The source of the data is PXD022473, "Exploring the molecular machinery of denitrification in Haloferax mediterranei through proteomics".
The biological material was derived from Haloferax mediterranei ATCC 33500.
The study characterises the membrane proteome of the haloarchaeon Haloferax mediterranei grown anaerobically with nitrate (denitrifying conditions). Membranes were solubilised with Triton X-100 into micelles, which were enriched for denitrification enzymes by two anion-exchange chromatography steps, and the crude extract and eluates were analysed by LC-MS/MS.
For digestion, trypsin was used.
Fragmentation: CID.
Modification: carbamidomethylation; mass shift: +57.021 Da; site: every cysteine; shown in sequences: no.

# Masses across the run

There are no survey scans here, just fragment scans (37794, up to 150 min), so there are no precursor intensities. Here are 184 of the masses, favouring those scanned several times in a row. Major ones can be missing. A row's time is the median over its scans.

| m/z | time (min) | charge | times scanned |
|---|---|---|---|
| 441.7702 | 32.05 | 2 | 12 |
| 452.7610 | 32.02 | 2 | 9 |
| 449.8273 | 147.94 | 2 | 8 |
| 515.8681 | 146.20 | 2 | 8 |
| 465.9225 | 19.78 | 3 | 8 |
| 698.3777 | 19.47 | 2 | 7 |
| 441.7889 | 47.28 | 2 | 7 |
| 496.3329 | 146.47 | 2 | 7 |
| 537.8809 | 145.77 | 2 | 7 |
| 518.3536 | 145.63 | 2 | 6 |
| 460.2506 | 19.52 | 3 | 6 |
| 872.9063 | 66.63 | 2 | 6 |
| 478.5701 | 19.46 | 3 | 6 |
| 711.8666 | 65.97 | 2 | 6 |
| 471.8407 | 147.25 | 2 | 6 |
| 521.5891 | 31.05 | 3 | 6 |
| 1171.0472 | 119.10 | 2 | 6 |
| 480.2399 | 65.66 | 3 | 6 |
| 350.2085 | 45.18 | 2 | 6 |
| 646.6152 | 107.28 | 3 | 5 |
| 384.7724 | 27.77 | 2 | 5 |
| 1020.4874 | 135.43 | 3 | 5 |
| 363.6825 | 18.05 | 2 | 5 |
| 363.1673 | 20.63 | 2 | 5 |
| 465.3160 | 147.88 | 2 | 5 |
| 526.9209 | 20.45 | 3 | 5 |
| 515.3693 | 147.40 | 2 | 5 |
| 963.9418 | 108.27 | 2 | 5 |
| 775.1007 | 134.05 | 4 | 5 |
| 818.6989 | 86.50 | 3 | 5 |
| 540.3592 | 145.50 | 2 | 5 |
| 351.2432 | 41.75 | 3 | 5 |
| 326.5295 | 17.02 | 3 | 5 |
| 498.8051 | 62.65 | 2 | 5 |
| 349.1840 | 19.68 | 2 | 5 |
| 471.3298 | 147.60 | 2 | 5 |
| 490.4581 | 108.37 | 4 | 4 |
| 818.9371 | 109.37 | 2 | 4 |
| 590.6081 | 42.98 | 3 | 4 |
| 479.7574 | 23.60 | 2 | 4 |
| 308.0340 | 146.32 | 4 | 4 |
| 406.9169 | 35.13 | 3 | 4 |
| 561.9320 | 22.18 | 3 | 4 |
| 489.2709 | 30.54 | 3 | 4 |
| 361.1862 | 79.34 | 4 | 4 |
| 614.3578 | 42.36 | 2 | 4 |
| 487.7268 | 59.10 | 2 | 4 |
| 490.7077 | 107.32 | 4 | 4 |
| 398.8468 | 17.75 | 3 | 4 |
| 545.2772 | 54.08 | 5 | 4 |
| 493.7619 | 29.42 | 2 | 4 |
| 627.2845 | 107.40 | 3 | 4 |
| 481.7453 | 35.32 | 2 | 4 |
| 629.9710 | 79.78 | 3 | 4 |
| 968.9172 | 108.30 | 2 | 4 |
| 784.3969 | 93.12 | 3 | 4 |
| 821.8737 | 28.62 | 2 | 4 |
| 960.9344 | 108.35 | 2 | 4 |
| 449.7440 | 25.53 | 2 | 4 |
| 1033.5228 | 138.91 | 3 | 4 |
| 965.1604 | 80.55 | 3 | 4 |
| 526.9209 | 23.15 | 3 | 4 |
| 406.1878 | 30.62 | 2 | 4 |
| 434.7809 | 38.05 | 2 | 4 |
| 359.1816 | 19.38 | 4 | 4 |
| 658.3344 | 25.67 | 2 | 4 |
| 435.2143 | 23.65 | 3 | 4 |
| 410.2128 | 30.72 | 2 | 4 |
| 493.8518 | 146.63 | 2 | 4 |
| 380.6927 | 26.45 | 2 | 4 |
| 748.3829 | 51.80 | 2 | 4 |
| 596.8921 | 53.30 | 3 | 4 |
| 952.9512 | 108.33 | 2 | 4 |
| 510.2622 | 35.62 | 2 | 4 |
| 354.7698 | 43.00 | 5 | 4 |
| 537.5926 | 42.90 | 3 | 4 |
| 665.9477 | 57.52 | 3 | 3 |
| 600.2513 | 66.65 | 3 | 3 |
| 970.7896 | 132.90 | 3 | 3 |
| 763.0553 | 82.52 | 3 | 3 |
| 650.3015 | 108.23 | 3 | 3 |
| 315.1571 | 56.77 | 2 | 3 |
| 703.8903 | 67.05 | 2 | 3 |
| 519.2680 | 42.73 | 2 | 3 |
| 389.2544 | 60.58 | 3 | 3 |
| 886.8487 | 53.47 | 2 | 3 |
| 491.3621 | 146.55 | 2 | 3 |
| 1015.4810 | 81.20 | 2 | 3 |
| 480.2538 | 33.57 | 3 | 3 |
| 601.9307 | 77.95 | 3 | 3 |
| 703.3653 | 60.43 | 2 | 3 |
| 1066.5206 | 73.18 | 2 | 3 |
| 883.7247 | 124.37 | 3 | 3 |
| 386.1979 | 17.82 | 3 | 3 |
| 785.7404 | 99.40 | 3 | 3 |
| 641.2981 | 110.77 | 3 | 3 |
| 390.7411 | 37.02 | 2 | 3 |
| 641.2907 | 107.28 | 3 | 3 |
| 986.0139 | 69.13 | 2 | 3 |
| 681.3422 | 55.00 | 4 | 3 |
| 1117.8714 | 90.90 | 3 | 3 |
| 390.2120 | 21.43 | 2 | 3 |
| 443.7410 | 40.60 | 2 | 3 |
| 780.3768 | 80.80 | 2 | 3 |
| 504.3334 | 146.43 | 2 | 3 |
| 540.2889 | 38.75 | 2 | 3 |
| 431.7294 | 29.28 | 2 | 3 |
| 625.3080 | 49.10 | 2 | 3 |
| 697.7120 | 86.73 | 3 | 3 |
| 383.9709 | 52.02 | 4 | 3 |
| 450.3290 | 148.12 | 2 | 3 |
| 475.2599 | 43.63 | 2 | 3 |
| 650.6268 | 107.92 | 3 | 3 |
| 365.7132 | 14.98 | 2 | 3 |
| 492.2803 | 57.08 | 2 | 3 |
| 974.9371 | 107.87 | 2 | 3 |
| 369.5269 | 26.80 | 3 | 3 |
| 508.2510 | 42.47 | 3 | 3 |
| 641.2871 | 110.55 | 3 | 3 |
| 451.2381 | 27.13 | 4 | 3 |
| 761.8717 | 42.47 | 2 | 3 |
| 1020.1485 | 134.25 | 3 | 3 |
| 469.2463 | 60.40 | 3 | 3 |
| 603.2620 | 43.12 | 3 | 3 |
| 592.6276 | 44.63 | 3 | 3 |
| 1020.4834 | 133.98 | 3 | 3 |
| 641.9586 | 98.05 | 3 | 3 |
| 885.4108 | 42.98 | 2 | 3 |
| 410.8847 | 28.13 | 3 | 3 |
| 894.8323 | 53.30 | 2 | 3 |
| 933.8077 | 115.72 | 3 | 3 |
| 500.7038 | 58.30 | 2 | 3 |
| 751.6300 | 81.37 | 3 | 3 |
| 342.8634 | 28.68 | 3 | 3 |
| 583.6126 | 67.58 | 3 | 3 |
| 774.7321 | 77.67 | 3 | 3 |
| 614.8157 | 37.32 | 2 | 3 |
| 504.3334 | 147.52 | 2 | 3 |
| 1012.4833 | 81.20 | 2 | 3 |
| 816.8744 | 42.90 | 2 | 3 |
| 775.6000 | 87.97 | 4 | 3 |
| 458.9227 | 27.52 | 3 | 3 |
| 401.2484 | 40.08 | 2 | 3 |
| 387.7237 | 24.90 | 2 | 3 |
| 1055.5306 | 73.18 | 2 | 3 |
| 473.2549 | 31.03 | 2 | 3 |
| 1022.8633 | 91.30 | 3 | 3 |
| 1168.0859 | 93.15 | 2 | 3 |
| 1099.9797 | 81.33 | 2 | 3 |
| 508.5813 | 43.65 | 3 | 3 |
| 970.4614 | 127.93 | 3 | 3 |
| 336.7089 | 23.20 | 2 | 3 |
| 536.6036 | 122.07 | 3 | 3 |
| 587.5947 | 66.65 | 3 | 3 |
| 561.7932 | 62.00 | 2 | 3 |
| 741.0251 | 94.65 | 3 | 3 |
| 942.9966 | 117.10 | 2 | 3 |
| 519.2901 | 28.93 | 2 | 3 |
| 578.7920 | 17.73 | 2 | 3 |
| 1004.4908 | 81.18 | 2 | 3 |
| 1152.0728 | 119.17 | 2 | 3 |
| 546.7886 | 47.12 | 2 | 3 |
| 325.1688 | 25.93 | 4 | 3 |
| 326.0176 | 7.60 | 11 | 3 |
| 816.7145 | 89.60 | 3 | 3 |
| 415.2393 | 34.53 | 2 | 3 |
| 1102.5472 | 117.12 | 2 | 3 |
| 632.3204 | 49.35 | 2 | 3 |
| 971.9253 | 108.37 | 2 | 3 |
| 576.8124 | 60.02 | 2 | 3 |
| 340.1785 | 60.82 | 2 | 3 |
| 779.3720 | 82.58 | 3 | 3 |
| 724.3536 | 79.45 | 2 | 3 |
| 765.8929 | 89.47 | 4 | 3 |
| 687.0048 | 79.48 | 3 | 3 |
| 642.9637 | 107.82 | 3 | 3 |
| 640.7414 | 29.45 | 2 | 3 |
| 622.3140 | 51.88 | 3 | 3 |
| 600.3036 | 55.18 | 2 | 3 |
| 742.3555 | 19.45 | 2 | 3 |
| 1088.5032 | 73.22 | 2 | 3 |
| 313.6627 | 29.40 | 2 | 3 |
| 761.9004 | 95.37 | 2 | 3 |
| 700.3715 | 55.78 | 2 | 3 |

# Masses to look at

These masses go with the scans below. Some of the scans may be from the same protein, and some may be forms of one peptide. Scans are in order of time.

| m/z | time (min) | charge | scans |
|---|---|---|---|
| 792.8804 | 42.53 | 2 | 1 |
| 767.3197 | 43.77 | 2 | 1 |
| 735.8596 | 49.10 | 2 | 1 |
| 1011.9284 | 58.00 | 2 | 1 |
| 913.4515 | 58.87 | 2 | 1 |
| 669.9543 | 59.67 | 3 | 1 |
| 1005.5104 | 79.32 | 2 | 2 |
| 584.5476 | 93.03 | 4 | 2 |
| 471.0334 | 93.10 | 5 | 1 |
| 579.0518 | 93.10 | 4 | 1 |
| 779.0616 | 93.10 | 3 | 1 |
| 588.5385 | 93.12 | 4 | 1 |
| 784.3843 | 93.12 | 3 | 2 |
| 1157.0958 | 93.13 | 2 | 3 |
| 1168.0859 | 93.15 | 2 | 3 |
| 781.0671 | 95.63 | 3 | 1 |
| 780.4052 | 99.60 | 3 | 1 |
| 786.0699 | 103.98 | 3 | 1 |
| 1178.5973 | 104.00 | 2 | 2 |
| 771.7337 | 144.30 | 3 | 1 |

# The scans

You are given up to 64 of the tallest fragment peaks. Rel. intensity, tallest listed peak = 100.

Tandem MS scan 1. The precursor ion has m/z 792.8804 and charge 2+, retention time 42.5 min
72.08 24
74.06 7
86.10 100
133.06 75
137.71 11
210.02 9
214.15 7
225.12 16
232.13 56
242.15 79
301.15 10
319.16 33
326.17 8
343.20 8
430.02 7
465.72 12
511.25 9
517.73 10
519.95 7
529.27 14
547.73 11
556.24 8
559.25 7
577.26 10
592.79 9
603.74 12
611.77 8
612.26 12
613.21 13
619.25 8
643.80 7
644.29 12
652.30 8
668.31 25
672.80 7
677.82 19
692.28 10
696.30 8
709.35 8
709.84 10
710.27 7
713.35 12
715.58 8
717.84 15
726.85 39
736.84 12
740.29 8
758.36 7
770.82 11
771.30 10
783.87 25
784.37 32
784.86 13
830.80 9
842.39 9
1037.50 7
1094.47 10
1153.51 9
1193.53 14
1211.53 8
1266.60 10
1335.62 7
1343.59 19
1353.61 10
Top hit: IQTDADVHGDTISVN
Posterior probability: 99%
From: Uncharacterized protein (HFX_5226, I3R9Z8)
Assignments:
ion	m/z
Imm-V	72.08
Imm-T	74.06
Imm-L/I	86.10
y1	133.06
b2-NH3	225.12
y2	232.13
b2	242.15
y3-H2O	301.15
y3	319.16
b3-NH3	326.17
b3	343.20
b5-H2O	511.25
b10-H2O²⁺	517.73
b5	529.27
b11²⁺	577.26
b6	644.29
b13-H2O²⁺	668.31
b14-H2O²⁺	717.84
b14²⁺	726.85
p-H2O²⁺	783.87
p-NH3²⁺	784.37
y8	842.39
b11	1153.51
b12	1266.60
b13-H2O	1335.62
y13	1343.59
b13	1353.61

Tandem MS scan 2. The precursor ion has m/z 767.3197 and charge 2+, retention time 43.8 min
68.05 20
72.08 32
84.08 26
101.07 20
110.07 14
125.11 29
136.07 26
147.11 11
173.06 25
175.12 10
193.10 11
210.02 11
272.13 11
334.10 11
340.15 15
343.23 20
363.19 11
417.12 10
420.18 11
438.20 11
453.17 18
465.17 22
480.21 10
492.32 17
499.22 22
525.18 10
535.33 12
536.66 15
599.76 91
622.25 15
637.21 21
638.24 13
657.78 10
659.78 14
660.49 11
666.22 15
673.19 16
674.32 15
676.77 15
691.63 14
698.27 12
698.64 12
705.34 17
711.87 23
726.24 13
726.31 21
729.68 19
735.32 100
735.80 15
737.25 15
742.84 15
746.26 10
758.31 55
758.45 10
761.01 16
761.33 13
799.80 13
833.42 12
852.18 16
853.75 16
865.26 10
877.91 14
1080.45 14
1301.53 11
Top hit: no reliable match

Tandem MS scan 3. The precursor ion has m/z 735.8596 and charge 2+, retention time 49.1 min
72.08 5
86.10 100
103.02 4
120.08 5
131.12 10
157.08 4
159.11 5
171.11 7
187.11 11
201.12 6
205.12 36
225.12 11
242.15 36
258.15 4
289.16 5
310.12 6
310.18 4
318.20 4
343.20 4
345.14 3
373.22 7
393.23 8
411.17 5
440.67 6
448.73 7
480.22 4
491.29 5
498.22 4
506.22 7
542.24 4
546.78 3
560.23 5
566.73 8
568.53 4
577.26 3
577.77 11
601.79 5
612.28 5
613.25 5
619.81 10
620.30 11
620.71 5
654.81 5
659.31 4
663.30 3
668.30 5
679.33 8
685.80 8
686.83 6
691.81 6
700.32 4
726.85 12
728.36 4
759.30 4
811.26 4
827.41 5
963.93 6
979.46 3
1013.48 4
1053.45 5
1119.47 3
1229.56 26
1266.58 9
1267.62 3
Against scan 1, the neutral mass is about 114.04 Da lighter. The peaks in common include scan 1's b2, b3, b11²⁺ and b12. Shifted by that mass: scan 1's y3 to 205.12 (y2 here), y8 to 728.36 (y7 here), y13 to 1229.56 (y12 here).
Top hit: IQTDADVHGDTISV
Posterior probability: 99%
From: Uncharacterized protein (HFX_5226, I3R9Z8)
Assignments:
ion	m/z
Imm-V	72.08
Imm-L/I	86.10
y2-H2O	187.11
y2	205.12
b2-NH3	225.12
b2	242.15
y3	318.20
b3	343.20
b11²⁺	577.26
b13-H2O²⁺	668.30
y13²⁺	679.33
p-H2O²⁺	726.85
y7	728.36
y8	827.41
y10	1013.48
y12	1229.56
b12	1266.58

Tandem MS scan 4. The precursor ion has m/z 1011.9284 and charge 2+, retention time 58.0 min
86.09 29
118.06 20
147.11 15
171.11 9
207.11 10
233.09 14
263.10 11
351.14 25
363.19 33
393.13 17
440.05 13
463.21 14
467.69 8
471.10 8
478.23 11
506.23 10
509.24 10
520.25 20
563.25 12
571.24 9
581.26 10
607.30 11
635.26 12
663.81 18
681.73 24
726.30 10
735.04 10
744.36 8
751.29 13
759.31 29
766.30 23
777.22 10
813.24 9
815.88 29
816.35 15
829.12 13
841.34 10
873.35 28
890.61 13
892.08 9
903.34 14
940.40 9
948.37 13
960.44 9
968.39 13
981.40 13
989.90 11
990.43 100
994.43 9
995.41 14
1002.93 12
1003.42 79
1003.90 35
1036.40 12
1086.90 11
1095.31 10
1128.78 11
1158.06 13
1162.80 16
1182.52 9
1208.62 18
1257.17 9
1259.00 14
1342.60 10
Top hit: [Carbamyl]-SFDIGYDGEDHHIMSEK
Posterior probability: 85%
From: Uncharacterized protein (HFX_5226, I3R9Z8)
Assignments:
ion	m/z
Imm-L/I	86.09
y1	147.11
y3	363.19
b4	506.23
b5	563.25
b6	726.30
y6	744.36
y13²⁺	759.31
y14²⁺	815.88
b7	841.34
p-H2O²⁺	1002.93
p-NH3²⁺	1003.42
y10	1182.52

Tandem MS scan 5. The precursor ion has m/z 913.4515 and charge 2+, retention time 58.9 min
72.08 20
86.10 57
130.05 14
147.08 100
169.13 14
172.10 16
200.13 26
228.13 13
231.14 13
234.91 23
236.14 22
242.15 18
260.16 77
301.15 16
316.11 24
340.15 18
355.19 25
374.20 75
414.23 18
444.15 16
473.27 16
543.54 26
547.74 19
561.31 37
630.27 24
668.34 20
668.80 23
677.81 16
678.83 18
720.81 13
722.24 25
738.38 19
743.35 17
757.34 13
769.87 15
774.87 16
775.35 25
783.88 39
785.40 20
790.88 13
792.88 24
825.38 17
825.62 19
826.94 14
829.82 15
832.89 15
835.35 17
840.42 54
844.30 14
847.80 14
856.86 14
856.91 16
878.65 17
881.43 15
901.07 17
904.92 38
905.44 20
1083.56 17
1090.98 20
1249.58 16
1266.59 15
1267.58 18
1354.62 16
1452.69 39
Relative to scan 1, the neutral mass is about 241.14 Da heavier. The peaks in common include that scan's b2 and b12. Moved by the same mass: scan 1's y1 to 374.20 (y3 here), y2 to 473.27 (y4 here).
Top hit: IQTDADVHGDTISVNLQ
Posterior probability: 99%
From: Uncharacterized protein (HFX_5226, I3R9Z8)
Assignments:
ion	m/z
Imm-V	72.08
Imm-L/I	86.10
y1-NH3	130.05
y1	147.08
b2	242.15
y2	260.16
internal SVN	301.15
y3	374.20
internal ISVN	414.23
y4	473.27
b13-NH3²⁺	668.80
b7	743.35
b15-H2O²⁺	774.87
b15-NH3²⁺	775.35
b15²⁺	783.88
y15²⁺	792.88
b16²⁺	840.42
y16²⁺	856.91
p-NH3²⁺	904.92
y10	1083.56
b12-NH3	1249.58
b12	1266.59
b14	1452.69

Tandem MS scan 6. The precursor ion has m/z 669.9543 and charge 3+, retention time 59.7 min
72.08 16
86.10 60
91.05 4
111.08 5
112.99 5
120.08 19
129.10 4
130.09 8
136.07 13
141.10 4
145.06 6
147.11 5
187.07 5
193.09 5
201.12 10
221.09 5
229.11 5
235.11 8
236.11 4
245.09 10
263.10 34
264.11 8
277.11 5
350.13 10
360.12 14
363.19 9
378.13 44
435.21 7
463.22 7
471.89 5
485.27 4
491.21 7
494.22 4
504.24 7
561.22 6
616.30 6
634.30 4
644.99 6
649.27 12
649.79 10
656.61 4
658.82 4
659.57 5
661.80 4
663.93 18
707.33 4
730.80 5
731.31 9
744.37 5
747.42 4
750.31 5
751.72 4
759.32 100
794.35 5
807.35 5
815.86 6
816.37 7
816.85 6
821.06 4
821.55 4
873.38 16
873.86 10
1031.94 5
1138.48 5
Top hit: [Formyl]-SFDIGYDGEDHHIMSEK
Posterior probability: 45%
Not ruled out: S[Formyl]FDIGYDGEDHHIMSEK (40%)
The doubt is over which residue is modified.
From: Uncharacterized protein (HFX_5226, I3R9Z8)
Assignments for the first candidate:
ion	m/z
Imm-L/I	86.10
Imm-F	120.08
y1-NH3	130.09
Imm-Y	136.07
y1	147.11
internal GE	187.07
internal GY-CO	193.09
internal GY	221.09
a2	235.11
b2-H2O	245.09
b2	263.10
a3	350.13
b3-H2O	360.12
y3	363.19
b3	378.13
a4	463.22
b4	491.21
y4	494.22
y11²⁺	649.27
p-H2O³⁺	663.93
y12²⁺	730.80
y6	744.37
y13-H2O²⁺	750.31
y13²⁺	759.32
y14-NH3²⁺	807.35
y14²⁺	815.86
y15²⁺	873.38

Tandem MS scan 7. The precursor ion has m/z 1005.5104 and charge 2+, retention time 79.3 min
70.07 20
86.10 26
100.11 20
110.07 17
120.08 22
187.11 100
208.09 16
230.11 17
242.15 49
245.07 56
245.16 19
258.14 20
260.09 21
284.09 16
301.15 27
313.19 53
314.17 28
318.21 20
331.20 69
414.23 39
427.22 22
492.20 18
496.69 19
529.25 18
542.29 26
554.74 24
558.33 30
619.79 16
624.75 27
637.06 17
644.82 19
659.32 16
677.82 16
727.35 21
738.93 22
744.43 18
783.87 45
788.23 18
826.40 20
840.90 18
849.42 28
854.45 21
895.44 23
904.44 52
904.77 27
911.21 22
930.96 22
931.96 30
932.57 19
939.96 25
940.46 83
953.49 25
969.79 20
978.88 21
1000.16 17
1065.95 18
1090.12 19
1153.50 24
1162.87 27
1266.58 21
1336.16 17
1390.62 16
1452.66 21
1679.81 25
Against scan 5, the neutral mass is about 184.12 Da heavier. Recurring here: that scan's b2, b12, b14 and b15²⁺. Shifted by that mass: that scan's y1 to 331.20 (y3 here), y3 to 558.33 (y5 here).
Top hit: IQTDADVHGDTISVNLQAL
Posterior probability: 99%
From: Uncharacterized protein (HFX_5226, I3R9Z8)
Assignments:
ion	m/z
Imm-L/I	86.10
Imm-H	110.07
b2	242.15
internal SVN	301.15
y3-NH3	314.17
y3	331.20
internal ISVN	414.23
internal NLQA	427.22
b5	529.25
y5	558.33
y7	744.43
b15²⁺	783.87
b17-H2O²⁺	895.44
b17²⁺	904.44
b18-H2O²⁺	930.96
b18²⁺	939.96
y18-NH3²⁺	940.46
b11	1153.50
b12	1266.58
b14	1452.66
b16	1679.81

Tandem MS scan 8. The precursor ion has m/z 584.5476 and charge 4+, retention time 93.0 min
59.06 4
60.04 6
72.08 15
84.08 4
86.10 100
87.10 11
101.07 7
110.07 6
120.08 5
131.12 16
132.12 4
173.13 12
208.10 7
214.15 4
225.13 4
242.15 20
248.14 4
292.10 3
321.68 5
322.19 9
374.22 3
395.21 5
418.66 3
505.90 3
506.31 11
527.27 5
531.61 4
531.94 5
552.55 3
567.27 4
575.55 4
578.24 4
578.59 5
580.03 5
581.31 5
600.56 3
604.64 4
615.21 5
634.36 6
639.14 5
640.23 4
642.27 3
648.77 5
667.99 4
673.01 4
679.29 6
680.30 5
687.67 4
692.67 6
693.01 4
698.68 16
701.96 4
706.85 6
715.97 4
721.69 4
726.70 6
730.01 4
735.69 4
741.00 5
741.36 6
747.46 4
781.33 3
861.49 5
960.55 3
Top hit: IQTDADVHGDTISVNLQALFR, carrying a sodium ion in place of a proton (+21.982 Da) at an undetermined site
Posterior probability: 40%
From: Uncharacterized protein (HFX_5226, I3R9Z8), if the peptide is right
Assignments:
ion	m/z
Imm-S	60.04
Imm-V	72.08
Imm-L/I	86.10
Imm-L/I+i	87.10
Imm-Q	101.07
Imm-H	110.07
Imm-F	120.08
a2	214.15
b2-NH3	225.13
b2	242.15
y2	322.19
y4	506.31
y14³⁺	531.61
y5	634.36
y19³⁺	698.68
y20³⁺	741.36
y6	747.46
y7	861.49
y8	960.55

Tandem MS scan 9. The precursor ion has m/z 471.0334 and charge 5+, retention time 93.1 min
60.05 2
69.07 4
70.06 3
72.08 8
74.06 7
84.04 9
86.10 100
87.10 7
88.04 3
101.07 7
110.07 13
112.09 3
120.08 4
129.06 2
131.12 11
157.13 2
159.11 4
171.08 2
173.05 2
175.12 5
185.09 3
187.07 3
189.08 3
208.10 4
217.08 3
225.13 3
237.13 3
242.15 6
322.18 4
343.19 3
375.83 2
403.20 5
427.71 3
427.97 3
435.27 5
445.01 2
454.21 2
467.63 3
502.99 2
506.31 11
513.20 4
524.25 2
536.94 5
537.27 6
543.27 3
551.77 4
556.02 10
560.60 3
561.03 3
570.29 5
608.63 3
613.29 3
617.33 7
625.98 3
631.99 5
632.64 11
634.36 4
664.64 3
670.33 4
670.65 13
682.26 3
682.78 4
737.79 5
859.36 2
Top hit: IQTDADVHGDTISVNLQALFR and a calcium ion in place of two protons (+37.947 Da), position not fixed by the fragments
Posterior probability: 40%
From: Uncharacterized protein (HFX_5226, I3R9Z8), if the peptide is right
Assignments:
ion	m/z
Imm-V	72.08
Imm-T	74.06
Imm-Q-NH3	84.04
Imm-L/I	86.10
Imm-L/I+i	87.10
Imm-Q	101.07
Imm-H	110.07
Imm-R-NH3	112.09
Imm-F	120.08
y1	175.12
internal DA	187.07
b2-NH3	225.13
internal VH	237.13
b2	242.15
y2	322.18
b3	343.19
y3	435.27
p-NH3⁵⁺	467.63
y4	506.31
y14³⁺	536.94
y14³⁺+i	537.27
y5-NH3	617.33
y17³⁺	631.99
y5	634.36
y18³⁺	670.33

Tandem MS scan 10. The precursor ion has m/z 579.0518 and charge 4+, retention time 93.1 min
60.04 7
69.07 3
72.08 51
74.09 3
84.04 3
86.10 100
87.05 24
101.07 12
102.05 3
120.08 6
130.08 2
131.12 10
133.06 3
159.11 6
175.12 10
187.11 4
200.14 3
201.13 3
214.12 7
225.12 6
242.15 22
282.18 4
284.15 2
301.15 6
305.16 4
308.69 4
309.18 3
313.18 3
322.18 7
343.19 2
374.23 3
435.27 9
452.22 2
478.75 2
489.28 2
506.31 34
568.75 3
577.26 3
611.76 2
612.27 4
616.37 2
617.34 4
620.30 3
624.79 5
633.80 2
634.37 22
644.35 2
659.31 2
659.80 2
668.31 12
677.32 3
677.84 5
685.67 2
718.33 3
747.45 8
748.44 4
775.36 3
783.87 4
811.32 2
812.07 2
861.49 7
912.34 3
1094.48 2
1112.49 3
Against scan 7, the neutral mass is about 303.17 Da heavier. The peaks in common include scan 7's b2 and b15²⁺. Shifted by that mass: scan 7's y3 to 634.37 (y5 here), y5 to 861.49 (y7 here).
Top hit: IQTDADVHGDTISVNLQALFR
Posterior probability: 99%
From: Uncharacterized protein (HFX_5226, I3R9Z8)
Assignments:
ion	m/z
Imm-S	60.04
Imm-V	72.08
Imm-L/I	86.10
Imm-N	87.05
Imm-Q	101.07
Imm-F	120.08
y1	175.12
internal SV	187.11
internal VN	214.12
b2-NH3	225.12
b2	242.15
y2-NH3	305.16
internal LQA	313.18
y2	322.18
b3	343.19
y6²⁺	374.23
y3	435.27
y4-NH3	489.28
y4	506.31
b11-NH3²⁺	568.75
b11²⁺	577.26
y5-NH3	617.34
b12-H2O²⁺	624.79
b12²⁺	633.80
y5	634.37
b13-H2O²⁺	668.31
b13²⁺	677.32
b14-NH3²⁺	718.33
y6	747.45
b15-NH3²⁺	775.36
b15²⁺	783.87
y7	861.49

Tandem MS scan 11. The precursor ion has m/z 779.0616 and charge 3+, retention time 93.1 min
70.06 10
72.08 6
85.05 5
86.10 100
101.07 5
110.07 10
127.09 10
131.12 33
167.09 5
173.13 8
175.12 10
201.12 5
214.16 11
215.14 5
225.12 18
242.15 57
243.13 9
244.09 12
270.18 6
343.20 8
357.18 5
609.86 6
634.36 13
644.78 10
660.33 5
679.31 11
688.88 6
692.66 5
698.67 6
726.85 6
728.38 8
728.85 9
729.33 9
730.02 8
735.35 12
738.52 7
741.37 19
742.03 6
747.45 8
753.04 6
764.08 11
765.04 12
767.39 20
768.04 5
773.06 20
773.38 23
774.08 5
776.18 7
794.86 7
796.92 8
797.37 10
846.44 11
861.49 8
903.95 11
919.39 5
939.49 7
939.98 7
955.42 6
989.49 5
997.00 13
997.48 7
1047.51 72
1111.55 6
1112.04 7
Against scan 10, this peptide measures about 21.98 Da heavier. Shared peaks include scan 10's b2, b3, y1, y5, y6 and y7. Moved by the same mass, divided by the ion's charge: that scan's b12²⁺ to 644.78, b15²⁺ to 794.86.
Top hit: IQTDADVHGDTISVNLQALFR + a sodium ion in place of a proton (+21.982 Da) (site open)
Posterior probability: 90%
From: Uncharacterized protein (HFX_5226, I3R9Z8)
Assignments:
ion	m/z
Imm-V	72.08
Imm-L/I	86.10
Imm-H	110.07
y1	175.12
a2	214.16
b2-NH3	225.12
b2	242.15
b3	343.20
y5	634.36
b12²⁺	644.78
b13-H2O²⁺	679.31
y19³⁺	698.67
y13²⁺	728.38
b14-H2O²⁺	728.85
b14-NH3²⁺	729.33
y6	747.45
p-H2O³⁺	773.06
p-NH3³⁺	773.38
b15²⁺	794.86
y14²⁺	796.92
y15²⁺	846.44
y7	861.49
y16²⁺	903.95
y17²⁺	939.49
y18²⁺	997.00
y19²⁺	1047.51
y20²⁺	1111.55

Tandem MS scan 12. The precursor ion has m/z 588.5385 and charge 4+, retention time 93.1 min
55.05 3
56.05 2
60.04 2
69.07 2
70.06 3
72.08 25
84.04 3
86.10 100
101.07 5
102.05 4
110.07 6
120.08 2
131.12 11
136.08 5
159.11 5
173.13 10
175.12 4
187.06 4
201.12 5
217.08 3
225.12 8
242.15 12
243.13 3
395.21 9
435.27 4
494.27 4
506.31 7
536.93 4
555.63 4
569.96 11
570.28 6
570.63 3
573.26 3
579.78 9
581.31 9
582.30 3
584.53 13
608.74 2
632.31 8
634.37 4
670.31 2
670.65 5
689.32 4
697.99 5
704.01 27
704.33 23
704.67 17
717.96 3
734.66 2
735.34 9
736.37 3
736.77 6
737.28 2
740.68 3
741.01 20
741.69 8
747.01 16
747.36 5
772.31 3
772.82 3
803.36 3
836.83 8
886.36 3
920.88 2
Top hit: IQTDADVHGDTISVNLQALFR + a calcium ion in place of two protons (+37.947 Da) (site open)
Posterior probability: 40%
From: Uncharacterized protein (HFX_5226, I3R9Z8), if the peptide is right
Assignments:
ion	m/z
Imm-V	72.08
Imm-Q-NH3	84.04
Imm-L/I	86.10
Imm-H	110.07
Imm-F	120.08
y1	175.12
internal IS	201.12
internal TD	217.08
b2-NH3	225.12
b2	242.15
y3	435.27
y4	506.31
y14³⁺	536.93
y15³⁺	569.96
y5	634.37
y18³⁺	670.31
y19³⁺	704.01
y13²⁺	736.37

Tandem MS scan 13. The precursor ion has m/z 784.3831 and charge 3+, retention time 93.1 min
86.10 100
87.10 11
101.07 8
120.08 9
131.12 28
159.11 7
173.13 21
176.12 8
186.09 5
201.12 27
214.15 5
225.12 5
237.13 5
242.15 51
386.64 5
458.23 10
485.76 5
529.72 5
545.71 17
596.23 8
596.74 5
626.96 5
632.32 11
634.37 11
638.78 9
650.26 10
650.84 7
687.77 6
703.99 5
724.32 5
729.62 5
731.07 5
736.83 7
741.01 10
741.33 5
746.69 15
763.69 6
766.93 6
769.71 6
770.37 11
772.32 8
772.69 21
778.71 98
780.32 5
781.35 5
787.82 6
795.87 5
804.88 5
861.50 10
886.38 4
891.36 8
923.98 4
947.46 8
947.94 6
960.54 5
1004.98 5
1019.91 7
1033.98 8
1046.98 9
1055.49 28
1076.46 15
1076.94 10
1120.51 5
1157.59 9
Top hit: IQTDADVHGDTISVNLQALFR, carrying a calcium ion in place of two protons (+37.947 Da) at an undetermined site
Posterior probability: 40%
From: Uncharacterized protein (HFX_5226, I3R9Z8), if the peptide is right
Assignments:
ion	m/z
Imm-L/I	86.10
Imm-L/I+i	87.10
Imm-Q	101.07
Imm-F	120.08
internal IS-CO	173.13
internal IS	201.12
a2	214.15
b2-NH3	225.12
b2	242.15
b4	458.23
b10²⁺	545.71
b11²⁺	596.23
y5	634.37
b13-NH3²⁺	687.77
b14-H2O²⁺	736.83
y20³⁺	746.69
p-NH3³⁺	778.71
y7	861.50
y17²⁺	947.46
y18²⁺	1004.98
y19-NH3²⁺	1046.98
y19²⁺	1055.49

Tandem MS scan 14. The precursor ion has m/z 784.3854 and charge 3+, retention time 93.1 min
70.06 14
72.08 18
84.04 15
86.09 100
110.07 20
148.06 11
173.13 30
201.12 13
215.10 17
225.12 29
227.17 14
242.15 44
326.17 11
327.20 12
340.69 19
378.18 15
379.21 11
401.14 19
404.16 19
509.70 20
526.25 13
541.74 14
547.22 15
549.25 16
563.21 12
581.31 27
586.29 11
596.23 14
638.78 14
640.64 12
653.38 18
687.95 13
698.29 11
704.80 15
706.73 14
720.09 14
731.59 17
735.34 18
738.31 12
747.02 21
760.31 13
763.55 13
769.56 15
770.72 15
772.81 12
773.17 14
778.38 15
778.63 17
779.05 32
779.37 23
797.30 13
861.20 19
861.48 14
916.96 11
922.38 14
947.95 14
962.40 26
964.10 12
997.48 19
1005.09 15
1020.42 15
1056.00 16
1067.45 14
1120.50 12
Top hit: IQTDADVHGDTISVNLQALFR, carrying a calcium ion in place of two protons (+37.947 Da) at an undetermined site
Posterior probability: 40%
From: Uncharacterized protein (HFX_5226, I3R9Z8), if the peptide is right
Assignments:
ion	m/z
Imm-V	72.08
Imm-L/I	86.09
b2-NH3	225.12
b2	242.15
b3-NH3	326.17
b11²⁺	596.23
p-H2O³⁺	778.38
y7	861.48

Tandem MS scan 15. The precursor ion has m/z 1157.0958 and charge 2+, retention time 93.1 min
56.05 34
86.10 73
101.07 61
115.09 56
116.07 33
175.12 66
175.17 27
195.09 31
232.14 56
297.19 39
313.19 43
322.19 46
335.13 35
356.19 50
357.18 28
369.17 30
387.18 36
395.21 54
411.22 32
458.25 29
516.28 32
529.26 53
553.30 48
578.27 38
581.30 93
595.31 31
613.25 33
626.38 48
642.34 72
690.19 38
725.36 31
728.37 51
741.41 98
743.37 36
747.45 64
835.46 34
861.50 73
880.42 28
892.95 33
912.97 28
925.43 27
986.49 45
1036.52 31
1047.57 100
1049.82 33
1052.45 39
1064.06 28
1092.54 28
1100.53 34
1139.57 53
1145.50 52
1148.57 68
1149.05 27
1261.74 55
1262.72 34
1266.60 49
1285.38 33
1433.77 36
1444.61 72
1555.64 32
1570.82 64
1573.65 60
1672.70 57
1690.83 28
Same neutral mass as scan 10, at another charge and at about the same time. The peaks in common include scan 10's y1, y2, y6 and y7.
Top hit: IQTDADVHGDTISVNLQALFR
Posterior probability: 99%
From: Uncharacterized protein (HFX_5226, I3R9Z8)
Assignments:
ion	m/z
Imm-L/I	86.10
Imm-Q	101.07
y1	175.12
y2	322.19
b5	529.26
b7-H2O	725.36
y6	747.45
y15²⁺	835.46
y7	861.50
b8	880.42
y16²⁺	892.95
y19²⁺	1036.52
b10	1052.45
p-NH3²⁺	1148.57
y11	1261.74
b12	1266.60
y13	1433.77
y14	1570.82

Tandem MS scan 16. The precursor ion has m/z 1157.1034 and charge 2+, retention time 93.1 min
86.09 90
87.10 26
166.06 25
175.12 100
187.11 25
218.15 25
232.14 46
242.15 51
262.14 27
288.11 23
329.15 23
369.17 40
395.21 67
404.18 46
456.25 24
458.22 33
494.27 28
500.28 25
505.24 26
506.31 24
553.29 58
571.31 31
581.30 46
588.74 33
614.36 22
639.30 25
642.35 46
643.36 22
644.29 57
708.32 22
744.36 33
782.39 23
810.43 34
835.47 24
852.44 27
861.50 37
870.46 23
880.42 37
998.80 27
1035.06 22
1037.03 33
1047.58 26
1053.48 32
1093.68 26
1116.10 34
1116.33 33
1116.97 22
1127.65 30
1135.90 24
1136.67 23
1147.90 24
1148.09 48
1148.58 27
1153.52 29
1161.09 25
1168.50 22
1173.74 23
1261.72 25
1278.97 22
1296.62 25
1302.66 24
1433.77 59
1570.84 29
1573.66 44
The same neutral mass as scan 10, at another charge and at about the same time. Shared peaks include scan 10's b2, y1, y4 and y7.
Top hit: IQTDADVHGDTISVNLQALFR
Posterior probability: 99%
From: Uncharacterized protein (HFX_5226, I3R9Z8)
Assignments:
ion	m/z
Imm-L/I	86.09
y1	175.12
b2	242.15
b4	458.22
y4	506.31
b6	644.29
y15²⁺	835.47
y7	861.50
b8	880.42
y9	1047.58
p-H2O²⁺	1148.09
p-NH3²⁺	1148.58
b11	1153.52
y11	1261.72
y13	1433.77
y14	1570.84
Apparently also in the isolation window: SLLDAAAVEFEDEDEVSVYGR, charge 2, m/z 1157.55; its peaks: y2 232.14, y3 395.21, y4 494.27, b6 571.31, y5 581.30, b7 642.35, b9 870.46, y9 1053.48, y13 1573.66

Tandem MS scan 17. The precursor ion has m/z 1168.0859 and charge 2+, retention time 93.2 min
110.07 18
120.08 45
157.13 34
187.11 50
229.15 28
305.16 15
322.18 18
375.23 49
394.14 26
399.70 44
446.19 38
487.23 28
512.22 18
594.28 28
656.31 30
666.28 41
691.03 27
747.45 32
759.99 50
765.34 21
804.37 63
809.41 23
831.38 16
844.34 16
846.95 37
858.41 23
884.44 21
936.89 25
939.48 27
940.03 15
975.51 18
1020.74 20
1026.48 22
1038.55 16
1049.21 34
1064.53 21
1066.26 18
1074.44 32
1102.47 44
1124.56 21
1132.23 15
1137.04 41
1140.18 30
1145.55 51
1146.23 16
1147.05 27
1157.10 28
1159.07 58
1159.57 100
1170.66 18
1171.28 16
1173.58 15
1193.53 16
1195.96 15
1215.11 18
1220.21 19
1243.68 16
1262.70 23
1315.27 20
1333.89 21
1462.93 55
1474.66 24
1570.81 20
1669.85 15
Top hit: IQTDADVHGDTISVNLQALFR, carrying a sodium ion in place of a proton (+21.982 Da) at an undetermined site
Posterior probability: 25%
From: Uncharacterized protein (HFX_5226, I3R9Z8), if the peptide is right
Assignments:
ion	m/z
Imm-H	110.07
Imm-F	120.08
y2-NH3	305.16
y2	322.18
b6	666.28
y6	747.45
b7	765.34
y16-NH3²⁺	884.44
b10	1074.44
p-H2O²⁺	1159.07
p-NH3²⁺	1159.57
y11-H2O	1243.68
b14	1474.66
y14	1570.81

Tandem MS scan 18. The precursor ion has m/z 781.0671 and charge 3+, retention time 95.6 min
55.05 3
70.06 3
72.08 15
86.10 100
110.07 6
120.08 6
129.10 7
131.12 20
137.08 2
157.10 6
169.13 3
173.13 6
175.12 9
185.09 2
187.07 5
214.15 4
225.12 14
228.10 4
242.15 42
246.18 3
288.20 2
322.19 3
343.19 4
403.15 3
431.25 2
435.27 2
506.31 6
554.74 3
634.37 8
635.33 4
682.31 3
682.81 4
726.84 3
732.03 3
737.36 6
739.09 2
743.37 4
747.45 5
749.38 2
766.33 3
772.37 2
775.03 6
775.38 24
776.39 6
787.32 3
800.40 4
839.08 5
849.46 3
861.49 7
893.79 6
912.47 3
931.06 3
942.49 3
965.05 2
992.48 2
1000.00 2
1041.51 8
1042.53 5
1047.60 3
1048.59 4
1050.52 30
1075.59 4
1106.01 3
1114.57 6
Relative to scan 16, this peptide measures about 27.99 Da heavier. Recurring here: that scan's b2, y1, y4 and y7. Shifted by that mass, divided by the ion's charge: scan 16's y9 to 1075.59, y15²⁺ to 849.46.
Top hit: IQTDADVHGDTIS[Formyl]VNLQALFR
Posterior probability: 80%
Not ruled out: IQTDADVHGDT[Formyl]ISVNLQALFR (5%)
The doubt is over which residue is modified.
From: Uncharacterized protein (HFX_5226, I3R9Z8)
Assignments for the first candidate:
ion	m/z
Imm-V	72.08
Imm-L/I	86.10
Imm-H	110.07
Imm-F	120.08
y1	175.12
a2	214.15
b2-NH3	225.12
b2	242.15
y2	322.19
b3	343.19
y7²⁺	431.25
y3	435.27
y4	506.31
y5	634.37
b13-H2O²⁺	682.31
b13-NH3²⁺	682.81
b7	743.37
y6	747.45
p-NH3³⁺	775.38
y15²⁺	849.46
y7	861.49
y17²⁺	942.49
y18²⁺	1000.00
y19-H2O²⁺	1041.51
y19²⁺	1050.52
y9	1075.59
y20²⁺	1114.57

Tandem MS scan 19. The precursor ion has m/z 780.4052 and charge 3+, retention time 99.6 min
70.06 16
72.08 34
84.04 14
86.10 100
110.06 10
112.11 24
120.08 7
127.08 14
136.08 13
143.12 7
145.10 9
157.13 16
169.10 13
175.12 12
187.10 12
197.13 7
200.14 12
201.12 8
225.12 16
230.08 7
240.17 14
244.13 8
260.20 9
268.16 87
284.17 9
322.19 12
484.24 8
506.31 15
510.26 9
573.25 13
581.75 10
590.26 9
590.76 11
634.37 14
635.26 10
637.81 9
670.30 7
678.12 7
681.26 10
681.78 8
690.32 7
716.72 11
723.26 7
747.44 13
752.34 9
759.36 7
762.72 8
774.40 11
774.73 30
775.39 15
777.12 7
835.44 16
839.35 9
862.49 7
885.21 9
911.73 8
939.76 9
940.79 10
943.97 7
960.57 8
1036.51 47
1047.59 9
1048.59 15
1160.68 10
Against scan 16, this peptide measures about 26.00 Da heavier. Recurring here: scan 16's y1, y4 and y9. Moved by the same mass: that scan's b6 to 670.30.
Top hit: [Delta:H(2)C(2)]-IQTDADVHGDTISVNLQALFR
Posterior probability: 85%
From: Uncharacterized protein (HFX_5226, I3R9Z8)
Assignments:
ion	m/z
Imm-V	72.08
Imm-Q-NH3	84.04
Imm-L/I	86.10
a1	112.11
Imm-F	120.08
y1	175.12
a2	240.17
b2	268.16
y2	322.19
b4	484.24
y4	506.31
b11-NH3²⁺	581.75
b11²⁺	590.26
b11²⁺+i	590.76
y5	634.37
b12-H2O²⁺	637.81
b6	670.30
b13²⁺	690.32
y6	747.44
b7-NH3	752.34
p-H2O³⁺	774.40
p-NH3³⁺	774.73
y15²⁺	835.44
b18-H2O²⁺	943.97
y8	960.57
y19²⁺	1036.51
y9	1047.59
y10	1160.68

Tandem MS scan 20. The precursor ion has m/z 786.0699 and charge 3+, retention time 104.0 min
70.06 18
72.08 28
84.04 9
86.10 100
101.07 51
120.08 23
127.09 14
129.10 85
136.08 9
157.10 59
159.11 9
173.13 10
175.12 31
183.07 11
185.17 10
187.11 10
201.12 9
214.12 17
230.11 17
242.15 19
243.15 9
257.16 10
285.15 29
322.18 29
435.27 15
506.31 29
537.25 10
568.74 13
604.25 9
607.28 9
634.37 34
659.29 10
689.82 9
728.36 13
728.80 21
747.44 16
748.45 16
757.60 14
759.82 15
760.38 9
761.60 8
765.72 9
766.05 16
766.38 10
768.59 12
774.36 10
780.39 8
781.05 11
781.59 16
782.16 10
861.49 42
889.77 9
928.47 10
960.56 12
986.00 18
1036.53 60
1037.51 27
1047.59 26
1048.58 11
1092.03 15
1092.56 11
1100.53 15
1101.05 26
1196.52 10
Relative to scan 16, the neutral mass is about 43.00 Da heavier. Recurring here: scan 16's y1, y4, y7 and y9. Shifted by that mass: scan 16's b11 to 1196.52.
Top hit: [Carbamyl]-IQTDADVHGDTISVNLQALFR
Posterior probability: 90%
From: Uncharacterized protein (HFX_5226, I3R9Z8)
Assignments:
ion	m/z
Imm-V	72.08
Imm-Q-NH3	84.04
Imm-L/I	86.10
Imm-Q	101.07
Imm-F	120.08
a1	129.10
b1	157.10
internal IS-CO	173.13
y1	175.12
internal SV	187.11
internal IS	201.12
internal VN	214.12
internal LQ	242.15
a2	257.16
b2	285.15
y2	322.18
y3	435.27
y4	506.31
y5	634.37
b13-H2O²⁺	689.82
y6	747.44
p-NH3³⁺	780.39
y7	861.49
y17²⁺	928.47
y8	960.56
y18²⁺	986.00
y19²⁺	1036.53
y9	1047.59
y20-NH3²⁺	1092.03
b11	1196.52

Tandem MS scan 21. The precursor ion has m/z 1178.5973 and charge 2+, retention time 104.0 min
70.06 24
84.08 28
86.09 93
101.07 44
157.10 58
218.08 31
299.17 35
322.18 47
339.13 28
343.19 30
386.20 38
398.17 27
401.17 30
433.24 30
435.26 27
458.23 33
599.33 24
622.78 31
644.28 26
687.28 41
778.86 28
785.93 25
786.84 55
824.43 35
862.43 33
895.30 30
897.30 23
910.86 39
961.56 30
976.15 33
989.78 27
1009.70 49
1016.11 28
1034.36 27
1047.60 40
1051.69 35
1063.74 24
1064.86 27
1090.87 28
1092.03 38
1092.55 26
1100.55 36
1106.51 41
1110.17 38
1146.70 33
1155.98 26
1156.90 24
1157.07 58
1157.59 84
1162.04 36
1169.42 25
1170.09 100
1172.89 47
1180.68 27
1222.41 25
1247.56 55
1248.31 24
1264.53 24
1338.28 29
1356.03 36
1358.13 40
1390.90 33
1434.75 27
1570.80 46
Top hit: unidentified

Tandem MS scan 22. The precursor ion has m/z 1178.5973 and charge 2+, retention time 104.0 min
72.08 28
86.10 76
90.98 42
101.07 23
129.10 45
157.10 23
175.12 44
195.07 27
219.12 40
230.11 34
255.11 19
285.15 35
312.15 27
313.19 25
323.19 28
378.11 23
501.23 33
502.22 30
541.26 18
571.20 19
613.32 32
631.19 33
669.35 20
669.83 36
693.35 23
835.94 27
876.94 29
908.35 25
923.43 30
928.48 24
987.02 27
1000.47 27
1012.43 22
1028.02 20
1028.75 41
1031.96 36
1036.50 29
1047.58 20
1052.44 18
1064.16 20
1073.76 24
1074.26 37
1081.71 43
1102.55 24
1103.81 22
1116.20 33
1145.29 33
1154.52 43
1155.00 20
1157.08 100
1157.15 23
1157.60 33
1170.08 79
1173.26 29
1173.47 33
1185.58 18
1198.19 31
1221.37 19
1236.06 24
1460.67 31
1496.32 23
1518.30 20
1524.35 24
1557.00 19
Top hit: no confident match

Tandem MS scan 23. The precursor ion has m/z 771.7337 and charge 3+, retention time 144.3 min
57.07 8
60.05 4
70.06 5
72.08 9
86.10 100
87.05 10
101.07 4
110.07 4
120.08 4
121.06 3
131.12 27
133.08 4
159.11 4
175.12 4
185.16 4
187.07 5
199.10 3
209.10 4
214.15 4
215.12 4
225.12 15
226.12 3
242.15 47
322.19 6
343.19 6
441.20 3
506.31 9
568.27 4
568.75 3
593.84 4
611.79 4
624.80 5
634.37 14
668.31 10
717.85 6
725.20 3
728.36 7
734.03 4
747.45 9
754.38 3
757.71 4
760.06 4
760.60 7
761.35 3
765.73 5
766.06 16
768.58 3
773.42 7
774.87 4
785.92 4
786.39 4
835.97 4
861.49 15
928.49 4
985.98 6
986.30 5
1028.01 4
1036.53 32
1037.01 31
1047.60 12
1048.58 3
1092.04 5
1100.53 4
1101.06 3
The same neutral mass as scan 10, at another charge, but 51 min later. The peaks in common include that scan's b2, b3, y1, y2, y4, y5, y6 and y7.
Top hit: IQTDADVHGDTISVNLQALFR
Posterior probability: 99%
From: Uncharacterized protein (HFX_5226, I3R9Z8)
Assignments:
ion	m/z
Imm-V	72.08
Imm-L/I	86.10
Imm-Q	101.07
Imm-H	110.07
Imm-F	120.08
y1	175.12
internal DA	187.07
a2	214.15
b2-NH3	225.12
b2	242.15
y2	322.19
b3	343.19
b4-NH3	441.20
y4	506.31
b11-H2O²⁺	568.27
b11-NH3²⁺	568.75
b12-H2O²⁺	624.80
y5	634.37
b13-H2O²⁺	668.31
b14-H2O²⁺	717.85
y6	747.45
p-H2O³⁺	765.73
p-NH3³⁺	766.06
b15-H2O²⁺	774.87
y14²⁺	785.92
y7	861.49
y17²⁺	928.49
y18²⁺	985.98
y19-NH3²⁺	1028.01
y19²⁺	1036.53
y9	1047.60
y20-NH3²⁺	1092.04

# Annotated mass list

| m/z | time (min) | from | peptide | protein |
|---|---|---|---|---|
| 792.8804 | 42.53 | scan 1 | IQTDADVHGDTISVN | Uncharacterized protein (I3R9Z8) |
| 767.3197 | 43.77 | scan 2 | unknown | - |
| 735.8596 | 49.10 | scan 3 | IQTDADVHGDTISV | Uncharacterized protein (I3R9Z8) |
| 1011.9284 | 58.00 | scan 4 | [Carbamyl]-SFDIGYDGEDHHIMSEK | Uncharacterized protein (I3R9Z8) |
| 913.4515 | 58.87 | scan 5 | IQTDADVHGDTISVNLQ | Uncharacterized protein (I3R9Z8) |
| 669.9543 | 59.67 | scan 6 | [Formyl]-SFDIGYDGEDHHIMSEK (site uncertain) | Uncharacterized protein (I3R9Z8) |
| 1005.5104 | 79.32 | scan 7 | IQTDADVHGDTISVNLQAL | Uncharacterized protein (I3R9Z8) |
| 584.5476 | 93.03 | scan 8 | IQTDADVHGDTISVNLQALFR plus a sodium ion in place of a proton (+21.982 Da), site not determined (only a guess) | Uncharacterized protein (I3R9Z8), if the peptide is right |
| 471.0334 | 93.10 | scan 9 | IQTDADVHGDTISVNLQALFR with a calcium ion in place of two protons (+37.947 Da); the site is not settled (only a guess) | Uncharacterized protein (I3R9Z8), if the peptide is right |
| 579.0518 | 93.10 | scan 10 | IQTDADVHGDTISVNLQALFR | Uncharacterized protein (I3R9Z8) |
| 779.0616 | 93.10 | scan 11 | IQTDADVHGDTISVNLQALFR + a sodium ion in place of a proton (+21.982 Da) (site open) | Uncharacterized protein (I3R9Z8) |
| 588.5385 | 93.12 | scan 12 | IQTDADVHGDTISVNLQALFR + a calcium ion in place of two protons (+37.947 Da) (site open) (only a guess) | Uncharacterized protein (I3R9Z8), if the peptide is right |
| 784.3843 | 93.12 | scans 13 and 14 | IQTDADVHGDTISVNLQALFR and a calcium ion in place of two protons (+37.947 Da), position not fixed by the fragments (only a guess) | Uncharacterized protein (I3R9Z8), if the peptide is right |
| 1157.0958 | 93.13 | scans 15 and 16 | IQTDADVHGDTISVNLQALFR | Uncharacterized protein (I3R9Z8) |
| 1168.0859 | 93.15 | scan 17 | IQTDADVHGDTISVNLQALFR with a sodium ion in place of a proton (+21.982 Da) (unlocalised) (only a guess) | Uncharacterized protein (I3R9Z8), if the peptide is right |
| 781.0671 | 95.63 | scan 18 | IQTDADVHGDTIS[Formyl]VNLQALFR (site uncertain) | Uncharacterized protein (I3R9Z8) |
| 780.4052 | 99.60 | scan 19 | [Delta:H(2)C(2)]-IQTDADVHGDTISVNLQALFR | Uncharacterized protein (I3R9Z8) |
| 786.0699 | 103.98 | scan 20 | [Carbamyl]-IQTDADVHGDTISVNLQALFR | Uncharacterized protein (I3R9Z8) |
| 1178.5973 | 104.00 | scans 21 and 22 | unknown | - |
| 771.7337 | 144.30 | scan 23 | IQTDADVHGDTISVNLQALFR | Uncharacterized protein (I3R9Z8) |

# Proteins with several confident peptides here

- Scans 1, 3, 4, 5, 6, 7, 10, 11, 15, 16, 18, 19, 20 and 23: 6 peptides of Uncharacterized protein (HFX_5226, I3R9Z8). These scans cover residues 41-78 of its 101 residues. Scans 8, 9, 12, 13, 14 and 17 may belong here too.